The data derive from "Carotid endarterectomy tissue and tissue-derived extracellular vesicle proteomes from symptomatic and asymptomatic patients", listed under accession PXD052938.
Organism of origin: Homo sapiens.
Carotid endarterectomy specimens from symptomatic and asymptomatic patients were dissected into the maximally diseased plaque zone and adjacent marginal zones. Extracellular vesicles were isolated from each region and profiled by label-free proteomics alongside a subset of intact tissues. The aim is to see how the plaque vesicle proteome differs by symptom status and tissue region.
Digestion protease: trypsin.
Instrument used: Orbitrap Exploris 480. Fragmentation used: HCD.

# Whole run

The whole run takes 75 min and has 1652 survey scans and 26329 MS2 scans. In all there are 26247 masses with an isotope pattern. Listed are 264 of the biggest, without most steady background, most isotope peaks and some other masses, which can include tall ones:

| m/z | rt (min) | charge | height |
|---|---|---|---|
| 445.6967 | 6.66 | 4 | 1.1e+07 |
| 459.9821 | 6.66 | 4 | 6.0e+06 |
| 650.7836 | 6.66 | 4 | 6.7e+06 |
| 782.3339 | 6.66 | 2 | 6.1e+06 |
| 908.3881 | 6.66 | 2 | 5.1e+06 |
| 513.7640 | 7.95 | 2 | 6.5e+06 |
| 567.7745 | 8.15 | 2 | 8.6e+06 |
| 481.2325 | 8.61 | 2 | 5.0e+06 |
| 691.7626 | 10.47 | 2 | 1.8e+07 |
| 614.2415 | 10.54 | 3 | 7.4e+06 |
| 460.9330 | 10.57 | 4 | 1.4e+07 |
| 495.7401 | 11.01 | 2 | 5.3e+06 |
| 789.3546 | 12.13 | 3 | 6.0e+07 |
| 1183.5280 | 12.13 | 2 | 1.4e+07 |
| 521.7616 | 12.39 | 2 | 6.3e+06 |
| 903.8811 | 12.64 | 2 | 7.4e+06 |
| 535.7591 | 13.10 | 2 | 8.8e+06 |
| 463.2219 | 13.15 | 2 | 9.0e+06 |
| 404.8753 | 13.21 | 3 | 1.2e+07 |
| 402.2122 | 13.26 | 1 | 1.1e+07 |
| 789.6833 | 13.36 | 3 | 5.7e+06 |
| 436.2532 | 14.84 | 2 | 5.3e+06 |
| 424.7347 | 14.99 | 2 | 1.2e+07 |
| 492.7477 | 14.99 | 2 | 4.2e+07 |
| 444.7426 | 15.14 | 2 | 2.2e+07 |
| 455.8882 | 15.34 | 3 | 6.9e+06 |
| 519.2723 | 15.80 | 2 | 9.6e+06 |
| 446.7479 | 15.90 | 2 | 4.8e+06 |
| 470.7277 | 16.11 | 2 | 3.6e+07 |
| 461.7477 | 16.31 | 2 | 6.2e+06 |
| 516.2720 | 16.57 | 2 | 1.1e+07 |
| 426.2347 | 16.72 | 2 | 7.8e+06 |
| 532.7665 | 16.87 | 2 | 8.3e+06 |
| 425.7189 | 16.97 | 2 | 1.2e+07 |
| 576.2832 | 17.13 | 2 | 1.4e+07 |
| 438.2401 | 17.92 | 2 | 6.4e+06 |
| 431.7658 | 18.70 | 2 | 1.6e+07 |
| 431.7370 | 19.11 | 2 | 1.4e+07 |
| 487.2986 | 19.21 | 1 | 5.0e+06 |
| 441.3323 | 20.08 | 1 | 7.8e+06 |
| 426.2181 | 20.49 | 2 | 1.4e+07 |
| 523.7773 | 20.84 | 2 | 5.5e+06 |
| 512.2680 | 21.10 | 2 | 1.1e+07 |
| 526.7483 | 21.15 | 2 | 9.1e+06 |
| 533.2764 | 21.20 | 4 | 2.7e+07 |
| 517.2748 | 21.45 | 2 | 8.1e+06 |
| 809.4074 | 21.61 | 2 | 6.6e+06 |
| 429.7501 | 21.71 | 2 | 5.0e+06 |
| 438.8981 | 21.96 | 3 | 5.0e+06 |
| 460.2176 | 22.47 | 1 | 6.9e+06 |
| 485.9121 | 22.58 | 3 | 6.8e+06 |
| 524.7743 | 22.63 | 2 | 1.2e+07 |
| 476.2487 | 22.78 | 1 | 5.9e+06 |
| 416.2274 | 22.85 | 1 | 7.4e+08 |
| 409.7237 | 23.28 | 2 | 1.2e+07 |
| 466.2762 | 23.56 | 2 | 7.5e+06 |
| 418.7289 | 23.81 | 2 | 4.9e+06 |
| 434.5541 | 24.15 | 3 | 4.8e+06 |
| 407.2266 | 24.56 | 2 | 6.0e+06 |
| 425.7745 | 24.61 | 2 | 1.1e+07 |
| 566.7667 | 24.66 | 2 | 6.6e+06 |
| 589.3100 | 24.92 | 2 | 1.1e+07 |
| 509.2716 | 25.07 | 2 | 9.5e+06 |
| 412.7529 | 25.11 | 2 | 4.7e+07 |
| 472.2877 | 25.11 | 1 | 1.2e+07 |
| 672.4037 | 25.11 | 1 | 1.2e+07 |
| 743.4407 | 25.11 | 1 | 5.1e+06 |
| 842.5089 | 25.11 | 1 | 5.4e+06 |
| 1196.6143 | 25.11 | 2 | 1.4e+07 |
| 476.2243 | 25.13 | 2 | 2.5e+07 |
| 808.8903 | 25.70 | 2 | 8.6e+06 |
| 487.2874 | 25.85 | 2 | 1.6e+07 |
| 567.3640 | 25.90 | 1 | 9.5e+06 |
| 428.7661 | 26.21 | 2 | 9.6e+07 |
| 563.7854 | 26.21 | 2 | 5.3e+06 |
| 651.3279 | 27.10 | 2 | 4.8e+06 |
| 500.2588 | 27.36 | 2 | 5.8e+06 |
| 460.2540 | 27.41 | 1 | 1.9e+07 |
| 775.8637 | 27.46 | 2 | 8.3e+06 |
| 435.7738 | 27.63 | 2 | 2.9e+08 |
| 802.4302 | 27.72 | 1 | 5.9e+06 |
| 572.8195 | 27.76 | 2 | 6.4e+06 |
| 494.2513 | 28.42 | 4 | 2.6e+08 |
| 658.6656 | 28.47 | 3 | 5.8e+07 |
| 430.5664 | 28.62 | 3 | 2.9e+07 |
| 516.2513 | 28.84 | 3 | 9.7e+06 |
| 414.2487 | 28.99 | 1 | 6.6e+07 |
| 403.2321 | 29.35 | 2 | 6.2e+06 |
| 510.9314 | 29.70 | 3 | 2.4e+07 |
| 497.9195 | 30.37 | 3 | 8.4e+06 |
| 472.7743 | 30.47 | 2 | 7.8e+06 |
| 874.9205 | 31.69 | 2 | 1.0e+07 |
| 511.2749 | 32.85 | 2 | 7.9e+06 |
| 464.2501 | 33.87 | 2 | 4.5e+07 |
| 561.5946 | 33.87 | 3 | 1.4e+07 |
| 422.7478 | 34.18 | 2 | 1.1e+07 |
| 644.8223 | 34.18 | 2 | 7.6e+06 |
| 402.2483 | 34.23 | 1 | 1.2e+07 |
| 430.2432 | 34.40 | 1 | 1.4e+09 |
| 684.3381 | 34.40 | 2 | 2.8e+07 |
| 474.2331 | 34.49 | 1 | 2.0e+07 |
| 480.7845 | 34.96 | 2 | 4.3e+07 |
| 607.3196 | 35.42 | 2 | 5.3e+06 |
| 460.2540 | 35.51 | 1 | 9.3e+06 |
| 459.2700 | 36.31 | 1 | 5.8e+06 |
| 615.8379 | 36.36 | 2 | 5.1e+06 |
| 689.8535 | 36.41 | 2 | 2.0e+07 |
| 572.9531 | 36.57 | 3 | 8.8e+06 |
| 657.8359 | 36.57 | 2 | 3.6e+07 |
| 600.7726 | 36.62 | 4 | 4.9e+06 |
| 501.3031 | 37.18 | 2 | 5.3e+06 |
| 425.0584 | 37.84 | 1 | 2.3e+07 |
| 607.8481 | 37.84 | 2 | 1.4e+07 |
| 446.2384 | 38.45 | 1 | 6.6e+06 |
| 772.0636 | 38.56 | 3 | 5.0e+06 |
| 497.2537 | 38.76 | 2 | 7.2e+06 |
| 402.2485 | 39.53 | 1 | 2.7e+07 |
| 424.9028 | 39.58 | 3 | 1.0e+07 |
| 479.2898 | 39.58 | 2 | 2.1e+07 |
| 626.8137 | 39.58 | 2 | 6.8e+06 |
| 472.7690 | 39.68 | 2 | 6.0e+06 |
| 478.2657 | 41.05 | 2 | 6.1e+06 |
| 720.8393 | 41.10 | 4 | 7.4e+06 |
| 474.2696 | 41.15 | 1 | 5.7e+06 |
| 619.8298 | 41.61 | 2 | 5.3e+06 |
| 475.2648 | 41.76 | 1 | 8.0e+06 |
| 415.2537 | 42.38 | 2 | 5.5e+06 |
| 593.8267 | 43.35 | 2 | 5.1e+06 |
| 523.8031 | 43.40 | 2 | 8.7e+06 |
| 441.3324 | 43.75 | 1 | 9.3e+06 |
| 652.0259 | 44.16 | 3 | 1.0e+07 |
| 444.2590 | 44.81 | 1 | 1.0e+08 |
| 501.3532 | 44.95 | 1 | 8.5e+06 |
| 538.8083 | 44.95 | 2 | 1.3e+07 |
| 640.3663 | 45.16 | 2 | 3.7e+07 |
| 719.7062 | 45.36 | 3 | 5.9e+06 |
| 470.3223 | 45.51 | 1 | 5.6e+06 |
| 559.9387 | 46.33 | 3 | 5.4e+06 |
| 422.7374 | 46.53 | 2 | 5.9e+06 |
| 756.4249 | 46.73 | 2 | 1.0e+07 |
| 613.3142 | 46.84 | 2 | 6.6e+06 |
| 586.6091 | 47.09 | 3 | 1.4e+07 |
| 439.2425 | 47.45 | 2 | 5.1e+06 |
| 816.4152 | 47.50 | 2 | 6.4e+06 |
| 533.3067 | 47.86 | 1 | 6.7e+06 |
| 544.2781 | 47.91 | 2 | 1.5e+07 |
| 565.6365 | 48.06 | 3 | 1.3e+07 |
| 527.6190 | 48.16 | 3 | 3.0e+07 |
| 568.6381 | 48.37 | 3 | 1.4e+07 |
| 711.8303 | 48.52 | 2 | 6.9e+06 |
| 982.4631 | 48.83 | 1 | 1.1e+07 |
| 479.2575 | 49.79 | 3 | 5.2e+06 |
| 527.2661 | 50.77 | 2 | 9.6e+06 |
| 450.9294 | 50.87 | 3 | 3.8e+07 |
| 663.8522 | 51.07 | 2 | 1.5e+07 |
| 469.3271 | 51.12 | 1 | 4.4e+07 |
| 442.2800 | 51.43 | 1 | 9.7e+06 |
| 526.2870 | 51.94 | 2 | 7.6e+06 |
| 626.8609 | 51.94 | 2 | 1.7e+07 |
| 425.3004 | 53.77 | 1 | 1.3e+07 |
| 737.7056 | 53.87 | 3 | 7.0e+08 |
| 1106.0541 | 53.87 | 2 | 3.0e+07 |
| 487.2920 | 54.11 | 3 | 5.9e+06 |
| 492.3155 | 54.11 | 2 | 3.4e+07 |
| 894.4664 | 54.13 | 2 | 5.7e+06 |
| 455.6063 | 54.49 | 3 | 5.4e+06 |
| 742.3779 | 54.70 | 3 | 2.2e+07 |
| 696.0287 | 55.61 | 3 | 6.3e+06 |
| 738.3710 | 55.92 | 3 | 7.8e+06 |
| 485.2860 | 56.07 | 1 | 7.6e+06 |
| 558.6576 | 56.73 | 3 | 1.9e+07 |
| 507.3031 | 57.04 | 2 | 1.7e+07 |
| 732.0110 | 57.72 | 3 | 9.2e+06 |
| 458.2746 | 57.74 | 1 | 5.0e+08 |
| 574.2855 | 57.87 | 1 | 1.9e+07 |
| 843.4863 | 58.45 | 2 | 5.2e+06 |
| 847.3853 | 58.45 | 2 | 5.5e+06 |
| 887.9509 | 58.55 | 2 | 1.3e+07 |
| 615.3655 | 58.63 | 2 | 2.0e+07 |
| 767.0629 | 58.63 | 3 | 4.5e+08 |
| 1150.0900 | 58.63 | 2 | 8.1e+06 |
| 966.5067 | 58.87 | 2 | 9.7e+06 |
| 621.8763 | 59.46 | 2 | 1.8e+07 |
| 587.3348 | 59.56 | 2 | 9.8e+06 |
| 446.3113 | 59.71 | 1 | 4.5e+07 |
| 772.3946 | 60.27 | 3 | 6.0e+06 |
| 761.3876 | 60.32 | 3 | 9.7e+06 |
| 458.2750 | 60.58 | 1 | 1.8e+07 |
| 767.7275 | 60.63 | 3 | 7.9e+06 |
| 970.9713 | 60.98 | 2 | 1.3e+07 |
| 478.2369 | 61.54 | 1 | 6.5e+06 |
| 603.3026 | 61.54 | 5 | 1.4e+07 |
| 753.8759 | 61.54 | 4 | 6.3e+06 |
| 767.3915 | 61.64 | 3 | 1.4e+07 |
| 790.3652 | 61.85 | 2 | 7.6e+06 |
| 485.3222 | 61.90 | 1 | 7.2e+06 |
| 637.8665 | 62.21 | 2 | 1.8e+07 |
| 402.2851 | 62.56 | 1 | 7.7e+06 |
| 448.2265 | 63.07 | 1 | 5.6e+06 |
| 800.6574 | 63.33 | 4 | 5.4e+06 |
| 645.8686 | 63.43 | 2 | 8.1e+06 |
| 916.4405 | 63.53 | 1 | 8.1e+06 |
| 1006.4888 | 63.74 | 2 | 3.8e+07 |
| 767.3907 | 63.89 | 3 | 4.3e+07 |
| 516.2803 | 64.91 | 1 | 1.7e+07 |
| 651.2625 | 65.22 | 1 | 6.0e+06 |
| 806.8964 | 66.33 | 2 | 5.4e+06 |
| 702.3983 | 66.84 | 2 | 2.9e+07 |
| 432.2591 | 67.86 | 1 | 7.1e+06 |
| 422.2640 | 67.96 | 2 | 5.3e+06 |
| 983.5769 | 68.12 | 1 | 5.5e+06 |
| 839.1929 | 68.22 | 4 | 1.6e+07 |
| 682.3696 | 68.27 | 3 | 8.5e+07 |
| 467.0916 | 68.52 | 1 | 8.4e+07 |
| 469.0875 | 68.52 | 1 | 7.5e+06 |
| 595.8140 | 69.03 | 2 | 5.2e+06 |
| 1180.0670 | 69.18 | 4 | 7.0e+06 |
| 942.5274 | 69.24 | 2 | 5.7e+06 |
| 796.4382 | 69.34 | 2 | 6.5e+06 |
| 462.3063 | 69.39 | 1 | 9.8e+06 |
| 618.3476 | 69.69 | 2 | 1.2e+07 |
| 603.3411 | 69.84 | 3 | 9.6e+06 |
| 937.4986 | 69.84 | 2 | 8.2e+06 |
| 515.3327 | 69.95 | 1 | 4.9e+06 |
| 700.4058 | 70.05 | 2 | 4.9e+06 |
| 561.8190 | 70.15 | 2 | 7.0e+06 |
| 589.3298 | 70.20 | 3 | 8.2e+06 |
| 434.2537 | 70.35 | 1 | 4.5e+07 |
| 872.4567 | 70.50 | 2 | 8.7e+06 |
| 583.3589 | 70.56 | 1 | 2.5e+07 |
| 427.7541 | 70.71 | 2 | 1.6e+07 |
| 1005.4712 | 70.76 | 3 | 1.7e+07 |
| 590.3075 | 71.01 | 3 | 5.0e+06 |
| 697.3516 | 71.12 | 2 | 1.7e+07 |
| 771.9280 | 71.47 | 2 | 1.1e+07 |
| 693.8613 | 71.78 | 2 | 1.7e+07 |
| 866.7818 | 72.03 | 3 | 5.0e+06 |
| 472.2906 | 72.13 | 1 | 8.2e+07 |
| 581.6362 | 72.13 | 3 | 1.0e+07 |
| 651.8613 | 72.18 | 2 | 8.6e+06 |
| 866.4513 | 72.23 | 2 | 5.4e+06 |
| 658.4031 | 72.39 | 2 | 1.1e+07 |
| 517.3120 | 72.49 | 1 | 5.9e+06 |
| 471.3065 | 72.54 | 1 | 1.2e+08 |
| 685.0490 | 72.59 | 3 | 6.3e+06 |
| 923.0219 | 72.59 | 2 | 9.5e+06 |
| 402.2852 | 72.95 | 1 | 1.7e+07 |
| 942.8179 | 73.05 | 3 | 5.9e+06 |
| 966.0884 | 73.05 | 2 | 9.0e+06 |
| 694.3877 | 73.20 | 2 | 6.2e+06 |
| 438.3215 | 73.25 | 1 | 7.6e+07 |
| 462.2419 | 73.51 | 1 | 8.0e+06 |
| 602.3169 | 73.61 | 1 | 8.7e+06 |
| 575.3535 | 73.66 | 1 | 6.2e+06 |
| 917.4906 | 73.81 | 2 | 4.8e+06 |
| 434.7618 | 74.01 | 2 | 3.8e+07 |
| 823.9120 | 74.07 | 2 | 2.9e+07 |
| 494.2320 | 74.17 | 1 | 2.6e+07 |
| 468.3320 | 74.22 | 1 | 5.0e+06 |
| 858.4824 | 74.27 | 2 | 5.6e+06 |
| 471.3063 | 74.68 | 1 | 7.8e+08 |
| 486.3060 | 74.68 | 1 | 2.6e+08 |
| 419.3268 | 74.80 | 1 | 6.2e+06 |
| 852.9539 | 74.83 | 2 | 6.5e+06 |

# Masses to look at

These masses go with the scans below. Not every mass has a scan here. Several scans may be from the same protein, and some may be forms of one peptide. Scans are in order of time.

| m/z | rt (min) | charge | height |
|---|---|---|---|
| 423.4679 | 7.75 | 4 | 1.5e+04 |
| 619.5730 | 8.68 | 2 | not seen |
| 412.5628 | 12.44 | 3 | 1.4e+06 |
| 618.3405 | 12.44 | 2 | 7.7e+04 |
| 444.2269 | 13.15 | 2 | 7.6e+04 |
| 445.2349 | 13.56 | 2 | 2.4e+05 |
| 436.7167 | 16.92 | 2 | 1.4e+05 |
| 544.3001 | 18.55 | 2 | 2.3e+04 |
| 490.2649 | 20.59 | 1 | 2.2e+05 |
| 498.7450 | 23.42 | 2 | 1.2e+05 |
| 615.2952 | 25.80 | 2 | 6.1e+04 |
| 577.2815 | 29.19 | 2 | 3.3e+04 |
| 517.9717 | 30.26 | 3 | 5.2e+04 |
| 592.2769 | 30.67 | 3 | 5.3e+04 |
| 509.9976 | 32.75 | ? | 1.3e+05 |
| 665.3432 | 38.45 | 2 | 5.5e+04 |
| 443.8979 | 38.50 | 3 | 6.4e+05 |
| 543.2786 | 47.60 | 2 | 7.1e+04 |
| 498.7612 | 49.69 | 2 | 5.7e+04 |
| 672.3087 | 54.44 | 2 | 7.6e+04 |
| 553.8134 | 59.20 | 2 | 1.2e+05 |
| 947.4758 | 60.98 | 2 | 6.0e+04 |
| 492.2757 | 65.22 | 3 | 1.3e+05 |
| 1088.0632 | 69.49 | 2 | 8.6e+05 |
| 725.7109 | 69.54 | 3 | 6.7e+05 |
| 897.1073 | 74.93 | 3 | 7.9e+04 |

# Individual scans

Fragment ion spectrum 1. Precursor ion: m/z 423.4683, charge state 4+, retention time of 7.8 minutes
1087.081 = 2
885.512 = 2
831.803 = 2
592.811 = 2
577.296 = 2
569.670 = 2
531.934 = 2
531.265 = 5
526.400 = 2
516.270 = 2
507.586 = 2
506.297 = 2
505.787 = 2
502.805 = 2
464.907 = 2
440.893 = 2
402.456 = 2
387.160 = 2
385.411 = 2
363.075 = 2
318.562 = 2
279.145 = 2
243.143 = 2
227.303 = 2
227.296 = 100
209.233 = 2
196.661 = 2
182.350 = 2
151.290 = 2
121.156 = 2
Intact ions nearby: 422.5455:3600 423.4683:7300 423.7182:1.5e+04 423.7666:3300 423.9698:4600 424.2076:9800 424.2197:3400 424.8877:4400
Peak identities: nothing assigned
Top hit: no reliable match

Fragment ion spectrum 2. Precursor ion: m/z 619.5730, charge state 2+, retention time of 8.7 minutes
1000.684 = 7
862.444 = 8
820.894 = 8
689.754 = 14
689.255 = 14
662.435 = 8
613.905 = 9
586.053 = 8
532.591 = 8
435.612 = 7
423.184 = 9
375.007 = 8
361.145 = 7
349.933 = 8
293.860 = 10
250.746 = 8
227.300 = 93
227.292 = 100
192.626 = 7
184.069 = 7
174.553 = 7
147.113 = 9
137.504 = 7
Peak identities: nothing assigned
Top hit: no confident match

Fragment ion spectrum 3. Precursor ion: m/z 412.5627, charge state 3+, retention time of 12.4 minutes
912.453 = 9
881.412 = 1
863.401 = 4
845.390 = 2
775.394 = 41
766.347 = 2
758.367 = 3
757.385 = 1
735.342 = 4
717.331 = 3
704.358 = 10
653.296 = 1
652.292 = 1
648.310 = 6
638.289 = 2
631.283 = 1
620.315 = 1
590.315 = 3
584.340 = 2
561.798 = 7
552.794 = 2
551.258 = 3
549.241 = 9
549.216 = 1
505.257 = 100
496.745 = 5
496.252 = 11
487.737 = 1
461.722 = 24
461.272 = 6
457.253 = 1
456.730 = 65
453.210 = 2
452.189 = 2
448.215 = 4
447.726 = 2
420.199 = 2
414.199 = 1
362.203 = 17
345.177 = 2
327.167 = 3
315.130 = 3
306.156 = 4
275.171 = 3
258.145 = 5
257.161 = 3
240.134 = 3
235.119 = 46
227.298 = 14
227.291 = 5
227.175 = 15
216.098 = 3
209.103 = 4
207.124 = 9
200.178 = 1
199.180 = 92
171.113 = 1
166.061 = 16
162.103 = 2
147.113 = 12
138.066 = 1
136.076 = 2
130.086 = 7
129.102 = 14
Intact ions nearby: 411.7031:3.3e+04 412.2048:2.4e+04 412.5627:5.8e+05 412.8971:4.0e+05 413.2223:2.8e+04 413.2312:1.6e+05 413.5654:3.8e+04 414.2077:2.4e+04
Peak identities: y1 +K = 147.113 | y2 +Q = 275.171 | y3 +S = 362.203 | y4 +V = 461.272 | y5 +E = 590.315 | y6 +N = 704.358 | y7 +A = 775.394 | y8 +H = 912.453 | y8(2+) = 456.730 | y9(2+) +P = 505.257 | y10(2+) +L = 561.798 | b2 +LL = 227.175 | y1-H2O = 129.102 | y1-NH3 = 130.086 | y2-H2O = 257.161 | y2-NH3 = 258.145 | y3-NH3 = 345.177 | y7-NH3 = 758.367 | y8-H2O(2+) = 447.726 | y8-NH3(2+) = 448.215 | y9-H2O(2+) = 496.252 | y9-NH3(2+) = 496.745 | y10-H2O(2+) = 552.794 | a2 = 199.180 | int. PH-CO = 207.124 | int. HA = 209.103 | int. SQ = 216.098 | int. PH = 235.119 | int. PHA = 306.156 | int. ANE = 315.130 | int. ANEV = 414.199 | int. PHAN = 420.199 | int. HANE = 452.189 | int. PHANE = 549.241 | int. PHANEV = 648.310
Top hit: LLPHANEVSQK (0.99)
From: Apolipoprotein A-IV (APOA4, P06727)

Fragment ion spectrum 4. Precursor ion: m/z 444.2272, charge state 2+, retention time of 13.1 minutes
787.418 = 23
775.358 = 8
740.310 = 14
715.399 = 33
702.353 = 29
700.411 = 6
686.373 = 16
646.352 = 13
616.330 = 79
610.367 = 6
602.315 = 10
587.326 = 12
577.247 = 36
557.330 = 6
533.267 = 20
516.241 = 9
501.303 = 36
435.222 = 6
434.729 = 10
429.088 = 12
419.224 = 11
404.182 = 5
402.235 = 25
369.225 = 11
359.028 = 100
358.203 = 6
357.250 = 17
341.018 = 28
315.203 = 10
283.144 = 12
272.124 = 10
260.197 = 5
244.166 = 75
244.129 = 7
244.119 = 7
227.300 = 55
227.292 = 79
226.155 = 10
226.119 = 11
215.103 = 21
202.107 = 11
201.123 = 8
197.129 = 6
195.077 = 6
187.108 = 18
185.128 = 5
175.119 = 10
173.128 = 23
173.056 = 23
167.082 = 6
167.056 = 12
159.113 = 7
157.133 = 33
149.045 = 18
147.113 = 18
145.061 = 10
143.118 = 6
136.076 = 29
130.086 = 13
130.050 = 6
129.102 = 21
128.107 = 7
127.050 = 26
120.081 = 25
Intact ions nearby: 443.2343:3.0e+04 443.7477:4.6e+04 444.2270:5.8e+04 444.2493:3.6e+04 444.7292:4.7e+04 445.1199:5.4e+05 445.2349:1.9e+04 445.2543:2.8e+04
Peak identities: y1 +K = 147.113 | y2 +P = 244.166 | y3 +A = 315.203 | y4 +S = 402.235 | y5 +V = 501.303 | y6 +D = 616.330 | y7 +V = 715.399 | y7(2+) = 358.203 | b2 +GD = 173.056 | b3 +V = 272.124 | y1-H2O = 129.102 | y1-NH3 = 130.086 | y2-H2O = 226.155 | a2 = 145.061 | a3 = 244.129 | precursor-H2O(2+) = 435.222
Top hit: GDVDVSAPK (0.98)
From: Neuroblast differentiation-associated protein AHNAK (AHNAK, Q09666)

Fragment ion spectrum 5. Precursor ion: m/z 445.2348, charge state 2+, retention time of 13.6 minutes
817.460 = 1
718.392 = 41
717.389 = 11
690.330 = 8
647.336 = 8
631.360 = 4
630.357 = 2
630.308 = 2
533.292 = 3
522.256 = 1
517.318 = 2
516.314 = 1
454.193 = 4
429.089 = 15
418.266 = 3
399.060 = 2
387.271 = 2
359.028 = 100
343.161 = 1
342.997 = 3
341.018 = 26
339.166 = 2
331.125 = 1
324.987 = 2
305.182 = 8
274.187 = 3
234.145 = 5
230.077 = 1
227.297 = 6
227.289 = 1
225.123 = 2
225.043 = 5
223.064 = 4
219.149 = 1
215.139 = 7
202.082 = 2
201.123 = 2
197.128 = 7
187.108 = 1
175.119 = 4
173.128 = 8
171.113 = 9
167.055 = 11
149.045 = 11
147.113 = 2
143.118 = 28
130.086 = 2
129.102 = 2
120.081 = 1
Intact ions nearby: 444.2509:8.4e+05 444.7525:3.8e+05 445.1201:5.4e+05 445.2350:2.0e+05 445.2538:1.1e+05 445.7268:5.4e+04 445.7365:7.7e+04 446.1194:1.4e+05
Peak identities: y1 +K = 147.113 | y2 +S = 234.145 | y3 +A = 305.182 | y4 +I = 418.266 | y5 +D = 533.292 | y6 +N = 647.336 | y1-H2O = 129.102 | y1-NH3 = 130.086 | y4-NH3(2+) = 201.123 | y6-NH3 = 630.308 | b2-H2O = 225.123 | b3-H2O = 339.166 | b4-H2O = 454.193 | a2 = 215.139
Top hit: ELNDIASK (0.90)
From: Integrin alpha-X (ITGAX, P20702)

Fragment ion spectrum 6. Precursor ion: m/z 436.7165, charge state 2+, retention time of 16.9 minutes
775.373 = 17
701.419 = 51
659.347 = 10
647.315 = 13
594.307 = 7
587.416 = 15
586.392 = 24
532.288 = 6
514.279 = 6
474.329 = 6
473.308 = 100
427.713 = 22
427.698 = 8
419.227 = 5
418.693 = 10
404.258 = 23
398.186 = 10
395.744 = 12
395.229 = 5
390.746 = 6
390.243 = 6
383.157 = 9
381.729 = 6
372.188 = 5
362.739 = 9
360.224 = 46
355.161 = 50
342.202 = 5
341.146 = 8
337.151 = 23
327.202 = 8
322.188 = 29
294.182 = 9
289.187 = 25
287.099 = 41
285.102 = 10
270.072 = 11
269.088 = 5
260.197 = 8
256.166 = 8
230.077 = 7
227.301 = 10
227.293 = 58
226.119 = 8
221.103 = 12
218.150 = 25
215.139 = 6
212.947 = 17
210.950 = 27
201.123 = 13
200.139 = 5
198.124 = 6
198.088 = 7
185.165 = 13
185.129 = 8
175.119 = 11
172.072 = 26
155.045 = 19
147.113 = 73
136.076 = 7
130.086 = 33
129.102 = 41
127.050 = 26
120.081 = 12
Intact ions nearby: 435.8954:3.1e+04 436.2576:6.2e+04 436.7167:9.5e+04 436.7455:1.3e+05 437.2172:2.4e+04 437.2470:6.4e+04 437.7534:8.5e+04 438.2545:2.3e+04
Peak identities: y1 +K = 147.113 | y2 +F = 294.182 | y3 +T = 395.229 | y4 +H = 532.288 | y5 +D = 647.315 | y6 +Q = 775.373 | b2 +PQ = 226.119 | b3 +D = 341.146 | y1-H2O = 129.102 | y1-NH3 = 130.086 | y4-H2O = 514.279 | a2 = 198.124 | precursor-H2O(2+) = 427.713 | immonium F = 120.081
Top hit: PQDHTFK (0.99)
From: MAM domain-containing protein 2 (MAMDC2, Q7Z304)

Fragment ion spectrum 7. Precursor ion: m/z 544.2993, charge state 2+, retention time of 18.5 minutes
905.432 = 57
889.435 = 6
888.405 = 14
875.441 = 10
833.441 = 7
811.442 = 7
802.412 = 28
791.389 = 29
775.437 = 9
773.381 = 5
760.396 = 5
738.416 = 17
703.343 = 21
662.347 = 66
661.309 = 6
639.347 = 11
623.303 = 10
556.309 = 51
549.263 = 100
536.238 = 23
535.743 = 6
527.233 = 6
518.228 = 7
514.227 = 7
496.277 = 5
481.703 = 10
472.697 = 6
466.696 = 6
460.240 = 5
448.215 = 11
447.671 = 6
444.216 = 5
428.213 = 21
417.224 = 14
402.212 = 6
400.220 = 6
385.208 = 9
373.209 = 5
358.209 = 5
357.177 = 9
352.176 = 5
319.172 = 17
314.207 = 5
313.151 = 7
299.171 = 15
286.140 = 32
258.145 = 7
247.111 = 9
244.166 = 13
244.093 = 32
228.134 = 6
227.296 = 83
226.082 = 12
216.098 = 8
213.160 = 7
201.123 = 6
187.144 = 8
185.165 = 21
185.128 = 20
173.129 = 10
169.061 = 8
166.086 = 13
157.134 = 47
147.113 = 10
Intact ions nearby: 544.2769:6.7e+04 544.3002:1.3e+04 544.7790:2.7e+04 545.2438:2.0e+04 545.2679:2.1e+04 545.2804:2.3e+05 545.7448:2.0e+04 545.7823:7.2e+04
Peak identities: nothing assigned
Top hit: no peptide assigned

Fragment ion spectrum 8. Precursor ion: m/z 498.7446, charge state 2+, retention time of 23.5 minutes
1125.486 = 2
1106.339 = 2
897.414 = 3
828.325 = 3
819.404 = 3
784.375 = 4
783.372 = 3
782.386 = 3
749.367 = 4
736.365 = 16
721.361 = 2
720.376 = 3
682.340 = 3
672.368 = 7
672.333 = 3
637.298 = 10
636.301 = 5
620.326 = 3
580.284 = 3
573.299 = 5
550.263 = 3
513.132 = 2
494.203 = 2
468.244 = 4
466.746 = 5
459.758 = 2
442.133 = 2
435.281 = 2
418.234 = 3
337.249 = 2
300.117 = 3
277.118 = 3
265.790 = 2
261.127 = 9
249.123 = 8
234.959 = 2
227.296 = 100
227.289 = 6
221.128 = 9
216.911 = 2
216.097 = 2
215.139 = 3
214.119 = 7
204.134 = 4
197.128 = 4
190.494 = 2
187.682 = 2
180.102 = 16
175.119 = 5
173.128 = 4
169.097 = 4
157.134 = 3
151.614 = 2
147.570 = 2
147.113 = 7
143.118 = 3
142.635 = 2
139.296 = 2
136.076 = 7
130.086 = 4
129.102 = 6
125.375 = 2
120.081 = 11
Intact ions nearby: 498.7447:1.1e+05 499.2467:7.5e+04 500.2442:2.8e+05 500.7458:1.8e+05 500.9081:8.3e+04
Peak identities: y1 +K = 147.113 | y2 +G = 204.134 | y4 +N[+0.9840]V = 418.234 | y6 +AM[+15.9949] = 636.301 | y7 +F = 783.372 | y8 +N = 897.414 | b2 +VN = 214.119 | y1-H2O = 129.102 | y1-NH3 = 130.086 | precursor-CH4SO(2+) = 466.746 | immonium F = 120.081
Top hit: VNFAM[+15.9949]N[+0.9840]VGK (0.85)
From: Pyruvate kinase PKM (PKM, P14618)

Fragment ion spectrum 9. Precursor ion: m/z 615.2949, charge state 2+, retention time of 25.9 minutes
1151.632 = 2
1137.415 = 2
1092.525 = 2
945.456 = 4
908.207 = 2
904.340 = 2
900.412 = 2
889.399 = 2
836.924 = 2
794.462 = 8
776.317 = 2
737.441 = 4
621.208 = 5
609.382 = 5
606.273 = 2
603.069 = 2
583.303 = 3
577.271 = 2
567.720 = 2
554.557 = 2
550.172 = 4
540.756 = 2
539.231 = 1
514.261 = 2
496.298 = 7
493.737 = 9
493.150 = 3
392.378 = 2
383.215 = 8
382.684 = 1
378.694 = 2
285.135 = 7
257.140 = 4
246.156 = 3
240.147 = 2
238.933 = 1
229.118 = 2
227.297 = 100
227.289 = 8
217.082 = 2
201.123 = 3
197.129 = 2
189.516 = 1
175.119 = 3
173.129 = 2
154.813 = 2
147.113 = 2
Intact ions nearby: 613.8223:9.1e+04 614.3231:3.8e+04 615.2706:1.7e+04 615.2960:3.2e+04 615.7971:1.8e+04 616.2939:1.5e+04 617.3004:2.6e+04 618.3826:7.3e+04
Peak identities: y1 +R = 175.119 | y2 +A = 246.156 | y3 +H = 383.215 | y4 +I = 496.298 | y5 +L = 609.382 | y7 +GA = 737.441 | y8 +G = 794.462 | y9 +C[+47.9847] = 945.456 | y10 +F = 1092.525 | b2 +HF = 285.135 | b4 +C[+47.9847]G = 493.150 | b5 +G = 550.172 | b6 +A = 621.208 | a2 = 257.140
Top hit: HFC[+47.9847]GGALIHAR (0.90)
From: Azurocidin (AZU1, P20160)

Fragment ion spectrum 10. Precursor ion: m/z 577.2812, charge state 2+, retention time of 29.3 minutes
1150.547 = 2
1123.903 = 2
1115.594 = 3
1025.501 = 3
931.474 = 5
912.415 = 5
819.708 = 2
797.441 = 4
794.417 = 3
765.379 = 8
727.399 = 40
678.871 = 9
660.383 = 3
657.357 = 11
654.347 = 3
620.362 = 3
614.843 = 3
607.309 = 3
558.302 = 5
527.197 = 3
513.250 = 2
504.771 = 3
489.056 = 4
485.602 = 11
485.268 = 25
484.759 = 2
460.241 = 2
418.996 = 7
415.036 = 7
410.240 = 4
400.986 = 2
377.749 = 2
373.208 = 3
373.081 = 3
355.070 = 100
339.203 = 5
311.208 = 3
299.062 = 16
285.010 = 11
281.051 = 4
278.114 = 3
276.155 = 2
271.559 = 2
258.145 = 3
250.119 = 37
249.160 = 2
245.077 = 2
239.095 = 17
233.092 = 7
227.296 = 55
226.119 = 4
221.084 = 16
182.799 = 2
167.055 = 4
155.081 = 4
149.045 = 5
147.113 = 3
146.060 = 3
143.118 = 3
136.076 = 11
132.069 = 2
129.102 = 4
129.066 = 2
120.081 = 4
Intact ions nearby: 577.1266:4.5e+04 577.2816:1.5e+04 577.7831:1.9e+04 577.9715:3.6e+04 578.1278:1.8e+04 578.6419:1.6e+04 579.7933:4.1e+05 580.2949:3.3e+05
Peak identities: y1 +K = 147.113 | y2 +E = 276.155 | y3 +P = 373.208 | y4 +S = 460.241 | y5 +F = 607.309 | y7 +SA = 765.379 | y8 +M[+15.9949] = 912.415 | y9 +L = 1025.501 | y9(2+) = 513.250 | b2 +GA = 129.066 | y1-H2O = 129.102 | y2-H2O = 258.145 | immonium F = 120.081
Top hit: GALM[+15.9949]SAFSPEK (0.90)
From: Thromboxane-A synthase (TBXAS1, P24557)

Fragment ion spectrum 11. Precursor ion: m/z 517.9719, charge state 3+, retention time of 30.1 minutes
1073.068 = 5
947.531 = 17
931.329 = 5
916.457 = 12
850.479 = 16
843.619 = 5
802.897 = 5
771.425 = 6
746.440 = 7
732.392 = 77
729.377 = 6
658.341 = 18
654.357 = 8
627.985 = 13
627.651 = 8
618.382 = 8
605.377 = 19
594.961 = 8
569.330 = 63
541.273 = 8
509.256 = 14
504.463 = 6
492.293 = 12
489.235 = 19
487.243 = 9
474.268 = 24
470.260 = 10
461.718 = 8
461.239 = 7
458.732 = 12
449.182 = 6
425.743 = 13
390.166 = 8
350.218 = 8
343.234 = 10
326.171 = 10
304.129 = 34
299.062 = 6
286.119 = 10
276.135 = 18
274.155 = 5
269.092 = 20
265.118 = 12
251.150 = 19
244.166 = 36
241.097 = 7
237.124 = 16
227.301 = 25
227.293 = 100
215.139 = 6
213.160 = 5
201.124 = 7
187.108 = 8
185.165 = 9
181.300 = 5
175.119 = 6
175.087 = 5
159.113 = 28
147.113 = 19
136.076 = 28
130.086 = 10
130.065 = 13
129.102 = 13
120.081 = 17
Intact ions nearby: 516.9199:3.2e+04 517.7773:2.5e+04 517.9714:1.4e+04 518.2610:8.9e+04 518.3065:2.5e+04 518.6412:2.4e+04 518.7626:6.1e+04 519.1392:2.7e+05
Peak identities: y1 +K = 147.113 | y4 +HQE = 541.273 | y5 +I = 654.357 | y7 +PV = 850.479 | y7(2+) = 425.743 | y8 +P = 947.531 | y8(2+) = 474.268 | b2 +LH = 251.150 | b3 +V = 350.218 | b5 +AA = 492.293 | b6 +L = 605.377 | y1-H2O = 129.102 | y1-NH3 = 130.086
Top hit: LHVAALPPVIHQEK (0.99)
From: Matrix-remodeling-associated protein 5 (MXRA5, Q9NR99)

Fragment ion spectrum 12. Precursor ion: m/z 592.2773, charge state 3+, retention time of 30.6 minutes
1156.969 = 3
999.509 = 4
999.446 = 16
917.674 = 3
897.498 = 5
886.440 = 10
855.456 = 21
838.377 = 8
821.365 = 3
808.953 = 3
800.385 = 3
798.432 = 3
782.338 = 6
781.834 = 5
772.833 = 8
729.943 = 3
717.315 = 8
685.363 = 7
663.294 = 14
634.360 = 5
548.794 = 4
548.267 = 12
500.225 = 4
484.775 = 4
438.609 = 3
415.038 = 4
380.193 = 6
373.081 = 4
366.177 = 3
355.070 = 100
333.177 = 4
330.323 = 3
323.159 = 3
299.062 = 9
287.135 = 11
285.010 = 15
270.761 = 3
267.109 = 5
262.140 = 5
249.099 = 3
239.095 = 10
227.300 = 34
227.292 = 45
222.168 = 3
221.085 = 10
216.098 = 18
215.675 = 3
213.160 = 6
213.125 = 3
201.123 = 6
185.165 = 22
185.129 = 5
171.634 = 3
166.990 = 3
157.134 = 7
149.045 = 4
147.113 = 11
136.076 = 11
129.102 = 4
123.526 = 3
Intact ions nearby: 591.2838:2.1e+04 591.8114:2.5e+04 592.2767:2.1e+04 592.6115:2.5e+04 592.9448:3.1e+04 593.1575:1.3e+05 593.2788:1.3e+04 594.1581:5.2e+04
Peak identities: y1 +K = 147.113 | y2 +D = 262.140 | y3 +A = 333.177 | y5 +TN = 548.267 | y6 +D = 663.294 | y12(2+) = 717.315 | y13(2+) +E = 781.834 | y14(2+) +I = 838.377 | b2 +VI = 213.160 | b8 = 999.446 | b8(2+) = 500.225 | y1-H2O = 129.102 | y13-H2O(2+) = 772.833 | a2 = 185.165 | int. TNA = 287.135 | y13(2+) 13C = 782.338
Top hit: VIEH[+15.9949]IM[+15.9949]EDLDTNADK (0.70)
From: Protein S100-A9 (S100A9, P06702), if the peptide is right

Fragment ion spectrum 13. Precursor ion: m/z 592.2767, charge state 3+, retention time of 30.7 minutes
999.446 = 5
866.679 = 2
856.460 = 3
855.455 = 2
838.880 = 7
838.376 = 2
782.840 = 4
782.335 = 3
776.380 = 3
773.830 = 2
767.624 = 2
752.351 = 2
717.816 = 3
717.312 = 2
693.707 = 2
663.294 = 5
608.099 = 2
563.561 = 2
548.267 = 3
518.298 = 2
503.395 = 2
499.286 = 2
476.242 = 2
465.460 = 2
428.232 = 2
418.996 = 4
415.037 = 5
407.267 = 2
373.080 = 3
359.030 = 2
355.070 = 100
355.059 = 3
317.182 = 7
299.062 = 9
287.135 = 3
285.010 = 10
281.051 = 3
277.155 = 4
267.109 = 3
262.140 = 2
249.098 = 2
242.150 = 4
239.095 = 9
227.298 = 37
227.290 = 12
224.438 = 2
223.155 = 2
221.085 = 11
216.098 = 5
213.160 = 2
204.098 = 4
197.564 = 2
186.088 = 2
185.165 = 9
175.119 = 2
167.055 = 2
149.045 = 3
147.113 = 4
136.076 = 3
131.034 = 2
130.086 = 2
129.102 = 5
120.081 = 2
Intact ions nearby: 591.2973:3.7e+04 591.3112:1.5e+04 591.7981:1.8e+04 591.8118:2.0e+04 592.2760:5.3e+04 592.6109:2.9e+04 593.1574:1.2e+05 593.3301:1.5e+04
Peak identities: y1 +K = 147.113 | y2 +D = 262.140 | y5 +TNA = 548.267 | y6 +D = 663.294 | y7 +L = 776.380 | y12(2+) = 717.312 | y14(2+) +IE = 838.376 | b2 +VI = 213.160 | b8 = 999.446 | y1-H2O = 129.102 | y1-NH3 = 130.086 | a2 = 185.165 | y12(2+) 13C = 717.816
Top hit: VIEHIM[+31.9898]EDLDTNADK (0.40)
From: Protein S100-A9 (S100A9, P06702), if the peptide is right

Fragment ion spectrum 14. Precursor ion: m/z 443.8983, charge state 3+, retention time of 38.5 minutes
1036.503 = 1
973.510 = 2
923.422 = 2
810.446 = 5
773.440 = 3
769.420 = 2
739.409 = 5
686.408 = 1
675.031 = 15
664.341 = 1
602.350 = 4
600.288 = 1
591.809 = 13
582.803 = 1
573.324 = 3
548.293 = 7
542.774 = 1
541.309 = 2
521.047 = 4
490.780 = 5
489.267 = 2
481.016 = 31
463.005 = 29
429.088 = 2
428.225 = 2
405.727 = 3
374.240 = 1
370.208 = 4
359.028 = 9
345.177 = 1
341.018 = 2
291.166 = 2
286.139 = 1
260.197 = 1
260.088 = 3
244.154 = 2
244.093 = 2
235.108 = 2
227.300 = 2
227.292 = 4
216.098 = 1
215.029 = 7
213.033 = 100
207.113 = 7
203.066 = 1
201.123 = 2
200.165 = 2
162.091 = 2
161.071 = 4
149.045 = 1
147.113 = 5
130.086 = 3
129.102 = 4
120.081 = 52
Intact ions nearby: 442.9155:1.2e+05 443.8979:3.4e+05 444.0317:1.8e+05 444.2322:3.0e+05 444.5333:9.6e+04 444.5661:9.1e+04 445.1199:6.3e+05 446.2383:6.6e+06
Peak identities: y1 +K = 147.113 | y3 +SG = 291.166 | y4 +H = 428.225 | y5 +L = 541.309 | y7 +DL = 769.420 | y9 +GF = 973.510 | y1-H2O = 129.102 | y1-NH3 = 130.086 | y10-H2O(2+) = 542.774 | y11-NH3(2+) = 600.288 | immonium F = 120.081
Top hit: INEGFDLLHSGK (0.99)
From: All-trans-retinol dehydrogenase [NAD(+)] ADH1B (ADH1B, P00325) (or a close relative)

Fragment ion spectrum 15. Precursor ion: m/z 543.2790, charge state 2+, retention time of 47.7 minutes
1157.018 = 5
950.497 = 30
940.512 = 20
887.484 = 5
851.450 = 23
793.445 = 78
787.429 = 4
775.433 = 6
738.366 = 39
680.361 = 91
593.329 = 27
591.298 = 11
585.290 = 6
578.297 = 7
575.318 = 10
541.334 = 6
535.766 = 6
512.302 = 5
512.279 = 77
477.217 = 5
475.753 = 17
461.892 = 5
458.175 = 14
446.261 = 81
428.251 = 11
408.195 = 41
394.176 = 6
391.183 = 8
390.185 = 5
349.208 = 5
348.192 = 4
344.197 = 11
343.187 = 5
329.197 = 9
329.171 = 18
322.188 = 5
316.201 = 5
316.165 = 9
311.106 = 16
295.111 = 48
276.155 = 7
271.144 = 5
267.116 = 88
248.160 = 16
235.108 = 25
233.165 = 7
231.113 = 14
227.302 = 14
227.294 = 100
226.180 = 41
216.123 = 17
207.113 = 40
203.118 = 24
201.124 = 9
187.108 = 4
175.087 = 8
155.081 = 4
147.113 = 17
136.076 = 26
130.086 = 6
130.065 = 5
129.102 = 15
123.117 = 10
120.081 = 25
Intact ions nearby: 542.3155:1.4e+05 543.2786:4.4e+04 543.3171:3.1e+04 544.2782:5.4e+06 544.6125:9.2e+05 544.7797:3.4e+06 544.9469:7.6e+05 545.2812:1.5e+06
Peak identities: y1 +K = 147.113 | y2 +E = 276.155 | y3 +D = 391.183 | y5 +SI = 591.298 | y6 +F = 738.366 | y7 +I = 851.450 | b2 +AY = 235.108 | b3 +I = 348.192 | y1-H2O = 129.102 | y1-NH3 = 130.086 | a2 = 207.113 | immonium F = 120.081 | immonium Y = 136.076
Top hit: AYIFSIDEK (0.99)
From: Integrin alpha-4 (ITGA4, P13612)
Looks chimeric with: M[+15.9949]FLSFPTTK, 2+, precursor 544.28. Ions: y2 = 248.160 | b2 = 295.111 | y3 = 349.208 | b3 = 408.195 | y4 = 446.261 | y5 = 593.329 | y6 = 680.361 | y7 = 793.445 | y8 = 940.512

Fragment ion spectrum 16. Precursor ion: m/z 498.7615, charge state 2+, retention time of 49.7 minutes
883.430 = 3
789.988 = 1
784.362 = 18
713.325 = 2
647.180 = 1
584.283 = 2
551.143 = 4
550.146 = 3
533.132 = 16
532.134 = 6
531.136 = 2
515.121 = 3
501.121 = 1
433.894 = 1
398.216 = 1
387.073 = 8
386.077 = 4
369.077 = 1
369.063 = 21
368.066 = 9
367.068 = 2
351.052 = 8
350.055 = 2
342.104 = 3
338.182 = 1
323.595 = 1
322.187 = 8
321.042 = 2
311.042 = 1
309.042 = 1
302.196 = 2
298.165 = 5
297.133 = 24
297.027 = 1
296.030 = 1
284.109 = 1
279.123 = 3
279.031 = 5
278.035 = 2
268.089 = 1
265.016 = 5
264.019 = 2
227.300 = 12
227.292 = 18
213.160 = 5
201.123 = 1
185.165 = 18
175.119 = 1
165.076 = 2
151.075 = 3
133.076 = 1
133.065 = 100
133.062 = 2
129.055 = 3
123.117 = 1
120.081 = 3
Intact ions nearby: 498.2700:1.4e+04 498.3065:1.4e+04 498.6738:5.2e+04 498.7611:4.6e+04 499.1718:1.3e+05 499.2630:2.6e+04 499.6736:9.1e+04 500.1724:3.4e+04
Peak identities: y1 +R = 175.119 | y2 +F = 322.187 | y4 +FD = 584.283 | y5 +E = 713.325 | y6 +A = 784.362 | y7 +V = 883.430 | b2 +LV = 213.160 | a2 = 185.165 | immonium F = 120.081
Top hit: LVAEFDFR (0.99)
From: Growth arrest-specific protein 6 (GAS6, Q14393)

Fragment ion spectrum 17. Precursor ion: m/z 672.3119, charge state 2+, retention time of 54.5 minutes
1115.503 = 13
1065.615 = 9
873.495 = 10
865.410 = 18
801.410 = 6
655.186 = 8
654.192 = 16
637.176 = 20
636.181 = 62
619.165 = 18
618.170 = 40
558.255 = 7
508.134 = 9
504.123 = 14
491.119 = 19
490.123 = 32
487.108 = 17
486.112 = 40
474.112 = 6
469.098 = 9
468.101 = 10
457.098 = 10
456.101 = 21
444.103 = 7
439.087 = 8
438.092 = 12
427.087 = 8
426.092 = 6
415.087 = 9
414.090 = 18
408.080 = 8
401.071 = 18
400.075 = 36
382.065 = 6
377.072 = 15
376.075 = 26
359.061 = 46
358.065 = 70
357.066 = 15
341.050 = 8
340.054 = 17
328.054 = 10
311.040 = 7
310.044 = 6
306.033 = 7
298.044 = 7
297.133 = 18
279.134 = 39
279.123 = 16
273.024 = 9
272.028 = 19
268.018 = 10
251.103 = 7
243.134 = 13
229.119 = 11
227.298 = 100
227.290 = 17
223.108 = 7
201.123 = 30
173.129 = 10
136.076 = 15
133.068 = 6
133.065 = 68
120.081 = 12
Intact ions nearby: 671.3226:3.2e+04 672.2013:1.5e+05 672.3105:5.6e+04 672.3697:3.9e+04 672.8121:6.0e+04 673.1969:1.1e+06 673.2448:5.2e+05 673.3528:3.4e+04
Peak identities: nothing assigned
Top hit: no reliable match

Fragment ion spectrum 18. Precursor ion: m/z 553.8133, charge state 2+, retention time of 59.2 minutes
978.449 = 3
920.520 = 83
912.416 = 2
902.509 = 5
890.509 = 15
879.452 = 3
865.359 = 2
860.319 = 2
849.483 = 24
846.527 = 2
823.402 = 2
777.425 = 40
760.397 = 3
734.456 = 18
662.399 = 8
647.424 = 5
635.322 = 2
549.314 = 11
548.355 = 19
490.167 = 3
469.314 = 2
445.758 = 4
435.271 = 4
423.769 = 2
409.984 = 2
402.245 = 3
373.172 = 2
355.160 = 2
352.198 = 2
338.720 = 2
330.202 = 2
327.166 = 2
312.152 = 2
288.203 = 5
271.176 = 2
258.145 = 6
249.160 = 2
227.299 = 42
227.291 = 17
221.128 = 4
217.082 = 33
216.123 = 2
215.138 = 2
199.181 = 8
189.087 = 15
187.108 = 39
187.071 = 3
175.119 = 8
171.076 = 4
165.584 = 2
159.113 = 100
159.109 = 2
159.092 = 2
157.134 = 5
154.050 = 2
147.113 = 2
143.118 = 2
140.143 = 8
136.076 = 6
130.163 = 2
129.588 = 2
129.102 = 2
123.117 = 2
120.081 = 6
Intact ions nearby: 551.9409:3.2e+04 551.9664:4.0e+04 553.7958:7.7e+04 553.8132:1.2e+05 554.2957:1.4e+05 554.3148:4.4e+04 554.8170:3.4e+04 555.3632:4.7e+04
Peak identities: y1 +R = 175.119 | y2 +L = 288.203 | y3 +F = 435.271 | y4 +L = 548.355 | y5 +V = 647.424 | y6 +S = 734.456 | y7 +D = 849.483 | y8 +A = 920.520 | b2 +SV = 187.108 | b3 +A = 258.145 | b4 +D = 373.172 | y2-NH3 = 271.176 | y8-H2O = 902.509 | b4-H2O = 355.160 | a2 = 159.113 | int. AD = 187.071 | immonium F = 120.081
Top hit: SVADSVLFLR (0.99)
From: Thromboxane-A synthase (TBXAS1, P24557)

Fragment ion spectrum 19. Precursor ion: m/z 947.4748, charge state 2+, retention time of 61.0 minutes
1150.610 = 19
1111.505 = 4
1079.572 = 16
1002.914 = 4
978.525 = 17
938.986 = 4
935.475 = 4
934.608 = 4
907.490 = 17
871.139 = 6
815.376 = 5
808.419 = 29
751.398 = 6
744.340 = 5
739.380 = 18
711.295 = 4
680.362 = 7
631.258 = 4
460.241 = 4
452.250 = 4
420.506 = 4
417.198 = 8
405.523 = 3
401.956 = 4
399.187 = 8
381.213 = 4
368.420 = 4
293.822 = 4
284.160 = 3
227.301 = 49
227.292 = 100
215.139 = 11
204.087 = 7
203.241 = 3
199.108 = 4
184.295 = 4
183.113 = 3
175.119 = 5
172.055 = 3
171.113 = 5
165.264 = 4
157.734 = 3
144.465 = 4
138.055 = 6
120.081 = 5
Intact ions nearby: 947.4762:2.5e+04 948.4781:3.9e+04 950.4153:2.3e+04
Peak identities: y3 +SFK = 381.213 | y4 +A = 452.250 | y6 +VE = 680.362 | y7 +A = 751.398 | y8 +G = 808.419 | y9 +V = 907.490 | y10 +A = 978.525 | y11 +T = 1079.572 | y12 +A = 1150.610 | y15(2+) +PTE = 739.380 | b2 +IT = 215.139 | b4 +SD = 417.198 | b7 +PTE = 744.340 | b8 +A = 815.376 | b3-H2O = 284.160 | b4-H2O = 399.187 | int. AV = 171.113 | int. PT = 199.108 | immonium F = 120.081
Top hit: ITSDPTEATAVGAVEASFK (0.99)
From: Pyruvate kinase PKM (PKM, P14618)

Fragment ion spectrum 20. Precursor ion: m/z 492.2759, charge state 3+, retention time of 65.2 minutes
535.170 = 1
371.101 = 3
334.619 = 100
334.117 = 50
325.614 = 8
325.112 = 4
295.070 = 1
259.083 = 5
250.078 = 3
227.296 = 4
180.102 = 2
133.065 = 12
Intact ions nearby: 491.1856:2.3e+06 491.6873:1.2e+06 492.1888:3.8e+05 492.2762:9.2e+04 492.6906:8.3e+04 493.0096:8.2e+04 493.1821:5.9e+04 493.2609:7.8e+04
Peak identities: nothing assigned
Top hit: none found

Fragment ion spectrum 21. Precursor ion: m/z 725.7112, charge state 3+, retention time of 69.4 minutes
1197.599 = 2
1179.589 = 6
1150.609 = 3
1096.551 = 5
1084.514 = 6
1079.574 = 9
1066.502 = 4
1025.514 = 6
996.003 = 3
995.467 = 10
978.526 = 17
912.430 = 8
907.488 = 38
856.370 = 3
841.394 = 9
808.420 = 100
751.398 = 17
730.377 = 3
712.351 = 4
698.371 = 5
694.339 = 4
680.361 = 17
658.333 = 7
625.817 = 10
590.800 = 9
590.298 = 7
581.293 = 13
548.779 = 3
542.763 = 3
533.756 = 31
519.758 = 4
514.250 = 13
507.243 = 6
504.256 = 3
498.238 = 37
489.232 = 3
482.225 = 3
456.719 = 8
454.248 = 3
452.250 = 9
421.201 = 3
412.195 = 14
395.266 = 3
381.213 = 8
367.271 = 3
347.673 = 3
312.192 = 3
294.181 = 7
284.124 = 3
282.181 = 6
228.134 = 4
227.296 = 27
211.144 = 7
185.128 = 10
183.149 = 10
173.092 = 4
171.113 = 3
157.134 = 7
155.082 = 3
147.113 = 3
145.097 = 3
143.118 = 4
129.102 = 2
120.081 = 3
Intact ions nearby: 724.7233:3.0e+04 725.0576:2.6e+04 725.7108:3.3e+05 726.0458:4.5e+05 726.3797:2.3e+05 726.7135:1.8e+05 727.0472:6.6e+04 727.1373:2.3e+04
Compared with scan 19, the neutral mass is about 281.18 Da heavier. Recurring here: scan 19's y4, y6, y7, y8, y9, y10, y11 and y12. Moved by the same mass: that scan's b4 to 698.371 (b7 here), b7 to 1025.514 (b10 here), b8 to 1096.551 (b11 here).
Peak identities: y1 +K = 147.113 | y2 +F = 294.181 | y3 +S = 381.213 | y4 +A = 452.250 | y5 +E = 581.293 | y6 +V = 680.361 | y7 +A = 751.398 | y8 +G = 808.420 | y9 +V = 907.488 | y9(2+) = 454.248 | y10 +A = 978.526 | y11 +T = 1079.574 | y12 +A = 1150.609 | y20(2+) = 996.003 | b2 +LA = 185.128 | b3 +P = 282.181 | b4 +I = 395.266 | b7 +TSD = 698.371 | b10 +PTE = 1025.514 | b11 +A = 1096.551 | b12 +T = 1197.599 | y1-H2O = 129.102 | y15-H2O(2+) = 730.377 | b12-H2O = 1179.589 | a2 = 157.134 | a4 = 367.271 | int. AV-CO = 143.118 | int. AT-CO = 145.097 | int. AT-H2O = 155.082 | int. AV = 171.113 | int. AT = 173.092 | int. PI-CO = 183.149 | int. PI = 211.144 | int. AVG = 228.134 | int. PIT = 312.192 | int. PITSD = 514.250 | immonium F = 120.081
Top hit: LAPITSDPTEATAVGAVEASFK (0.99)
From: Pyruvate kinase PKM (PKM, P14618)

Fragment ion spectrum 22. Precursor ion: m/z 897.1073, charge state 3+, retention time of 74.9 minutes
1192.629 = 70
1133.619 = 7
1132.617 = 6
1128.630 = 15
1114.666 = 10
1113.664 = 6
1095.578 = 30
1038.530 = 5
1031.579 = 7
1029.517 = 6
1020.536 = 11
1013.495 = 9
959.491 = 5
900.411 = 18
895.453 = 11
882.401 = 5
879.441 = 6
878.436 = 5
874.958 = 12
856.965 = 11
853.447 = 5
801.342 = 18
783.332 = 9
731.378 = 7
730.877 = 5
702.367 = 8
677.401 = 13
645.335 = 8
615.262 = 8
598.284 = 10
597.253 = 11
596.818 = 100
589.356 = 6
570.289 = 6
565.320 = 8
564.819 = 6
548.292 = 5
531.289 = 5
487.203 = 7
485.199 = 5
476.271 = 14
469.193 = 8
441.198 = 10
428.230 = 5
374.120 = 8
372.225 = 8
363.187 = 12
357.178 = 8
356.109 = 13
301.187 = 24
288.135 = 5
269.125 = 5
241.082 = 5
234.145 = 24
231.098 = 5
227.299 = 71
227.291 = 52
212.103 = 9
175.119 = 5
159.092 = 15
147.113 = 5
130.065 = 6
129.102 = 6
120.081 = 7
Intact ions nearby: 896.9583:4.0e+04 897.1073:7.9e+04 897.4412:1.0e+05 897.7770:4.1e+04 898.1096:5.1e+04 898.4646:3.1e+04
Peak identities: y1 +K = 147.113 | y2 +S = 234.145 | y3 +E = 363.187 | y4 +L = 476.271 | y5 +L = 589.356 | y9 = 1095.578 | y9(2+) = 548.292 | y10 +P = 1192.629 | y10(2+) = 596.818 | y12(2+) +PN = 702.367 | y13(2+) +G = 730.877 | y16(2+) +LTD = 895.453 | b3 +EED = 374.120 | b4 +L = 487.203 | b5 +Q = 615.262 | b6 +W = 801.342 | b7 +V = 900.411 | b8 +L = 1013.495 | y1-H2O = 129.102 | y9-CH4SO = 1031.579 | y10-CH4SO = 1128.630 | y10-CH4SO(2+) = 564.819 | y18-NH3(2+) = 1029.517 | b2-H2O = 241.082 | b3-H2O = 356.109 | b4-H2O = 469.193 | b5-H2O = 597.253 | b6-H2O = 783.332 | b7-H2O = 882.401 | a2 = 231.098 | int. PN = 212.103 | int. GPN = 269.125 | int. DLQ = 357.178 | int. LQW = 428.230 | immonium W = 159.092 | y10-CH4SO(2+) 13C = 565.320 | y13(2+) 13C = 731.378
Top hit: EEDLQWVLTDGPNPPYM[+15.9949]VLLESK (0.99)
From: Nicastrin (NCSTN, Q92542)

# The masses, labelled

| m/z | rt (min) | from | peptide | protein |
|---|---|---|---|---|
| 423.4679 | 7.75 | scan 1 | unknown | - |
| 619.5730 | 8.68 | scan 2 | unknown | - |
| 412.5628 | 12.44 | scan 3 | LLPHANEVSQK | APOA4 |
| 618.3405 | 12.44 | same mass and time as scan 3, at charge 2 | LLPHANEVSQK | APOA4 |
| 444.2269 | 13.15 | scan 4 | GDVDVSAPK | AHNAK |
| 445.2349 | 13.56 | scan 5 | ELNDIASK | ITGAX |
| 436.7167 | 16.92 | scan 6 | PQDHTFK | MAMDC2 |
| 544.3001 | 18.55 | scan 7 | unknown | - |
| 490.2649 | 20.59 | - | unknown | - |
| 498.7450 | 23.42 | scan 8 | VNFAM[+15.9949]N[+0.9840]VGK | PKM |
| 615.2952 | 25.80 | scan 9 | HFC[+47.9847]GGALIHAR | AZU1 |
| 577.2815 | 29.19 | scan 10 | GALM[+15.9949]SAFSPEK | TBXAS1 |
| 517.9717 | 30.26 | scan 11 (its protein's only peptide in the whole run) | LHVAALPPVIHQEK | MXRA5 (rests on one peptide) |
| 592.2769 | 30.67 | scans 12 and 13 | VIEH[+15.9949]IM[+15.9949]EDLDTNADK (uncertain) | S100A9, if the peptide is right |
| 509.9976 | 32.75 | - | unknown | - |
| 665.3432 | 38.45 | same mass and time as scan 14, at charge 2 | INEGFDLLHSGK | ADH1B (or a close relative) |
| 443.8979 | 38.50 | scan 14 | INEGFDLLHSGK | ADH1B (or a close relative) |
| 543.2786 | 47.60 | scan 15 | AYIFSIDEK | ITGA4 |
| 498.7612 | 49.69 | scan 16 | LVAEFDFR | GAS6 |
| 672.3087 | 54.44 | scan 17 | unknown | - |
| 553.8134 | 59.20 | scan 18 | SVADSVLFLR | TBXAS1 |
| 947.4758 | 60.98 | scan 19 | ITSDPTEATAVGAVEASFK | PKM |
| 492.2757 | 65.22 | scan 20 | unknown | - |
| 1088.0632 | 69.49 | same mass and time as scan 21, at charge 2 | LAPITSDPTEATAVGAVEASFK | PKM |
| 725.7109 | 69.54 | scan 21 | LAPITSDPTEATAVGAVEASFK | PKM |
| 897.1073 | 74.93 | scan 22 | EEDLQWVLTDGPNPPYM[+15.9949]VLLESK | NCSTN |

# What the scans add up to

- Scans 8, 19 and 21: 3 peptides of Pyruvate kinase PKM (PKM, P14618). These scans cover residues 401-422 and 490-498 of its 531 residues.
- Scans 10 and 18: 2 peptides of Thromboxane-A synthase (TBXAS1, P24557). These scans cover residues 119-128 and 137-147 of its 533 residues.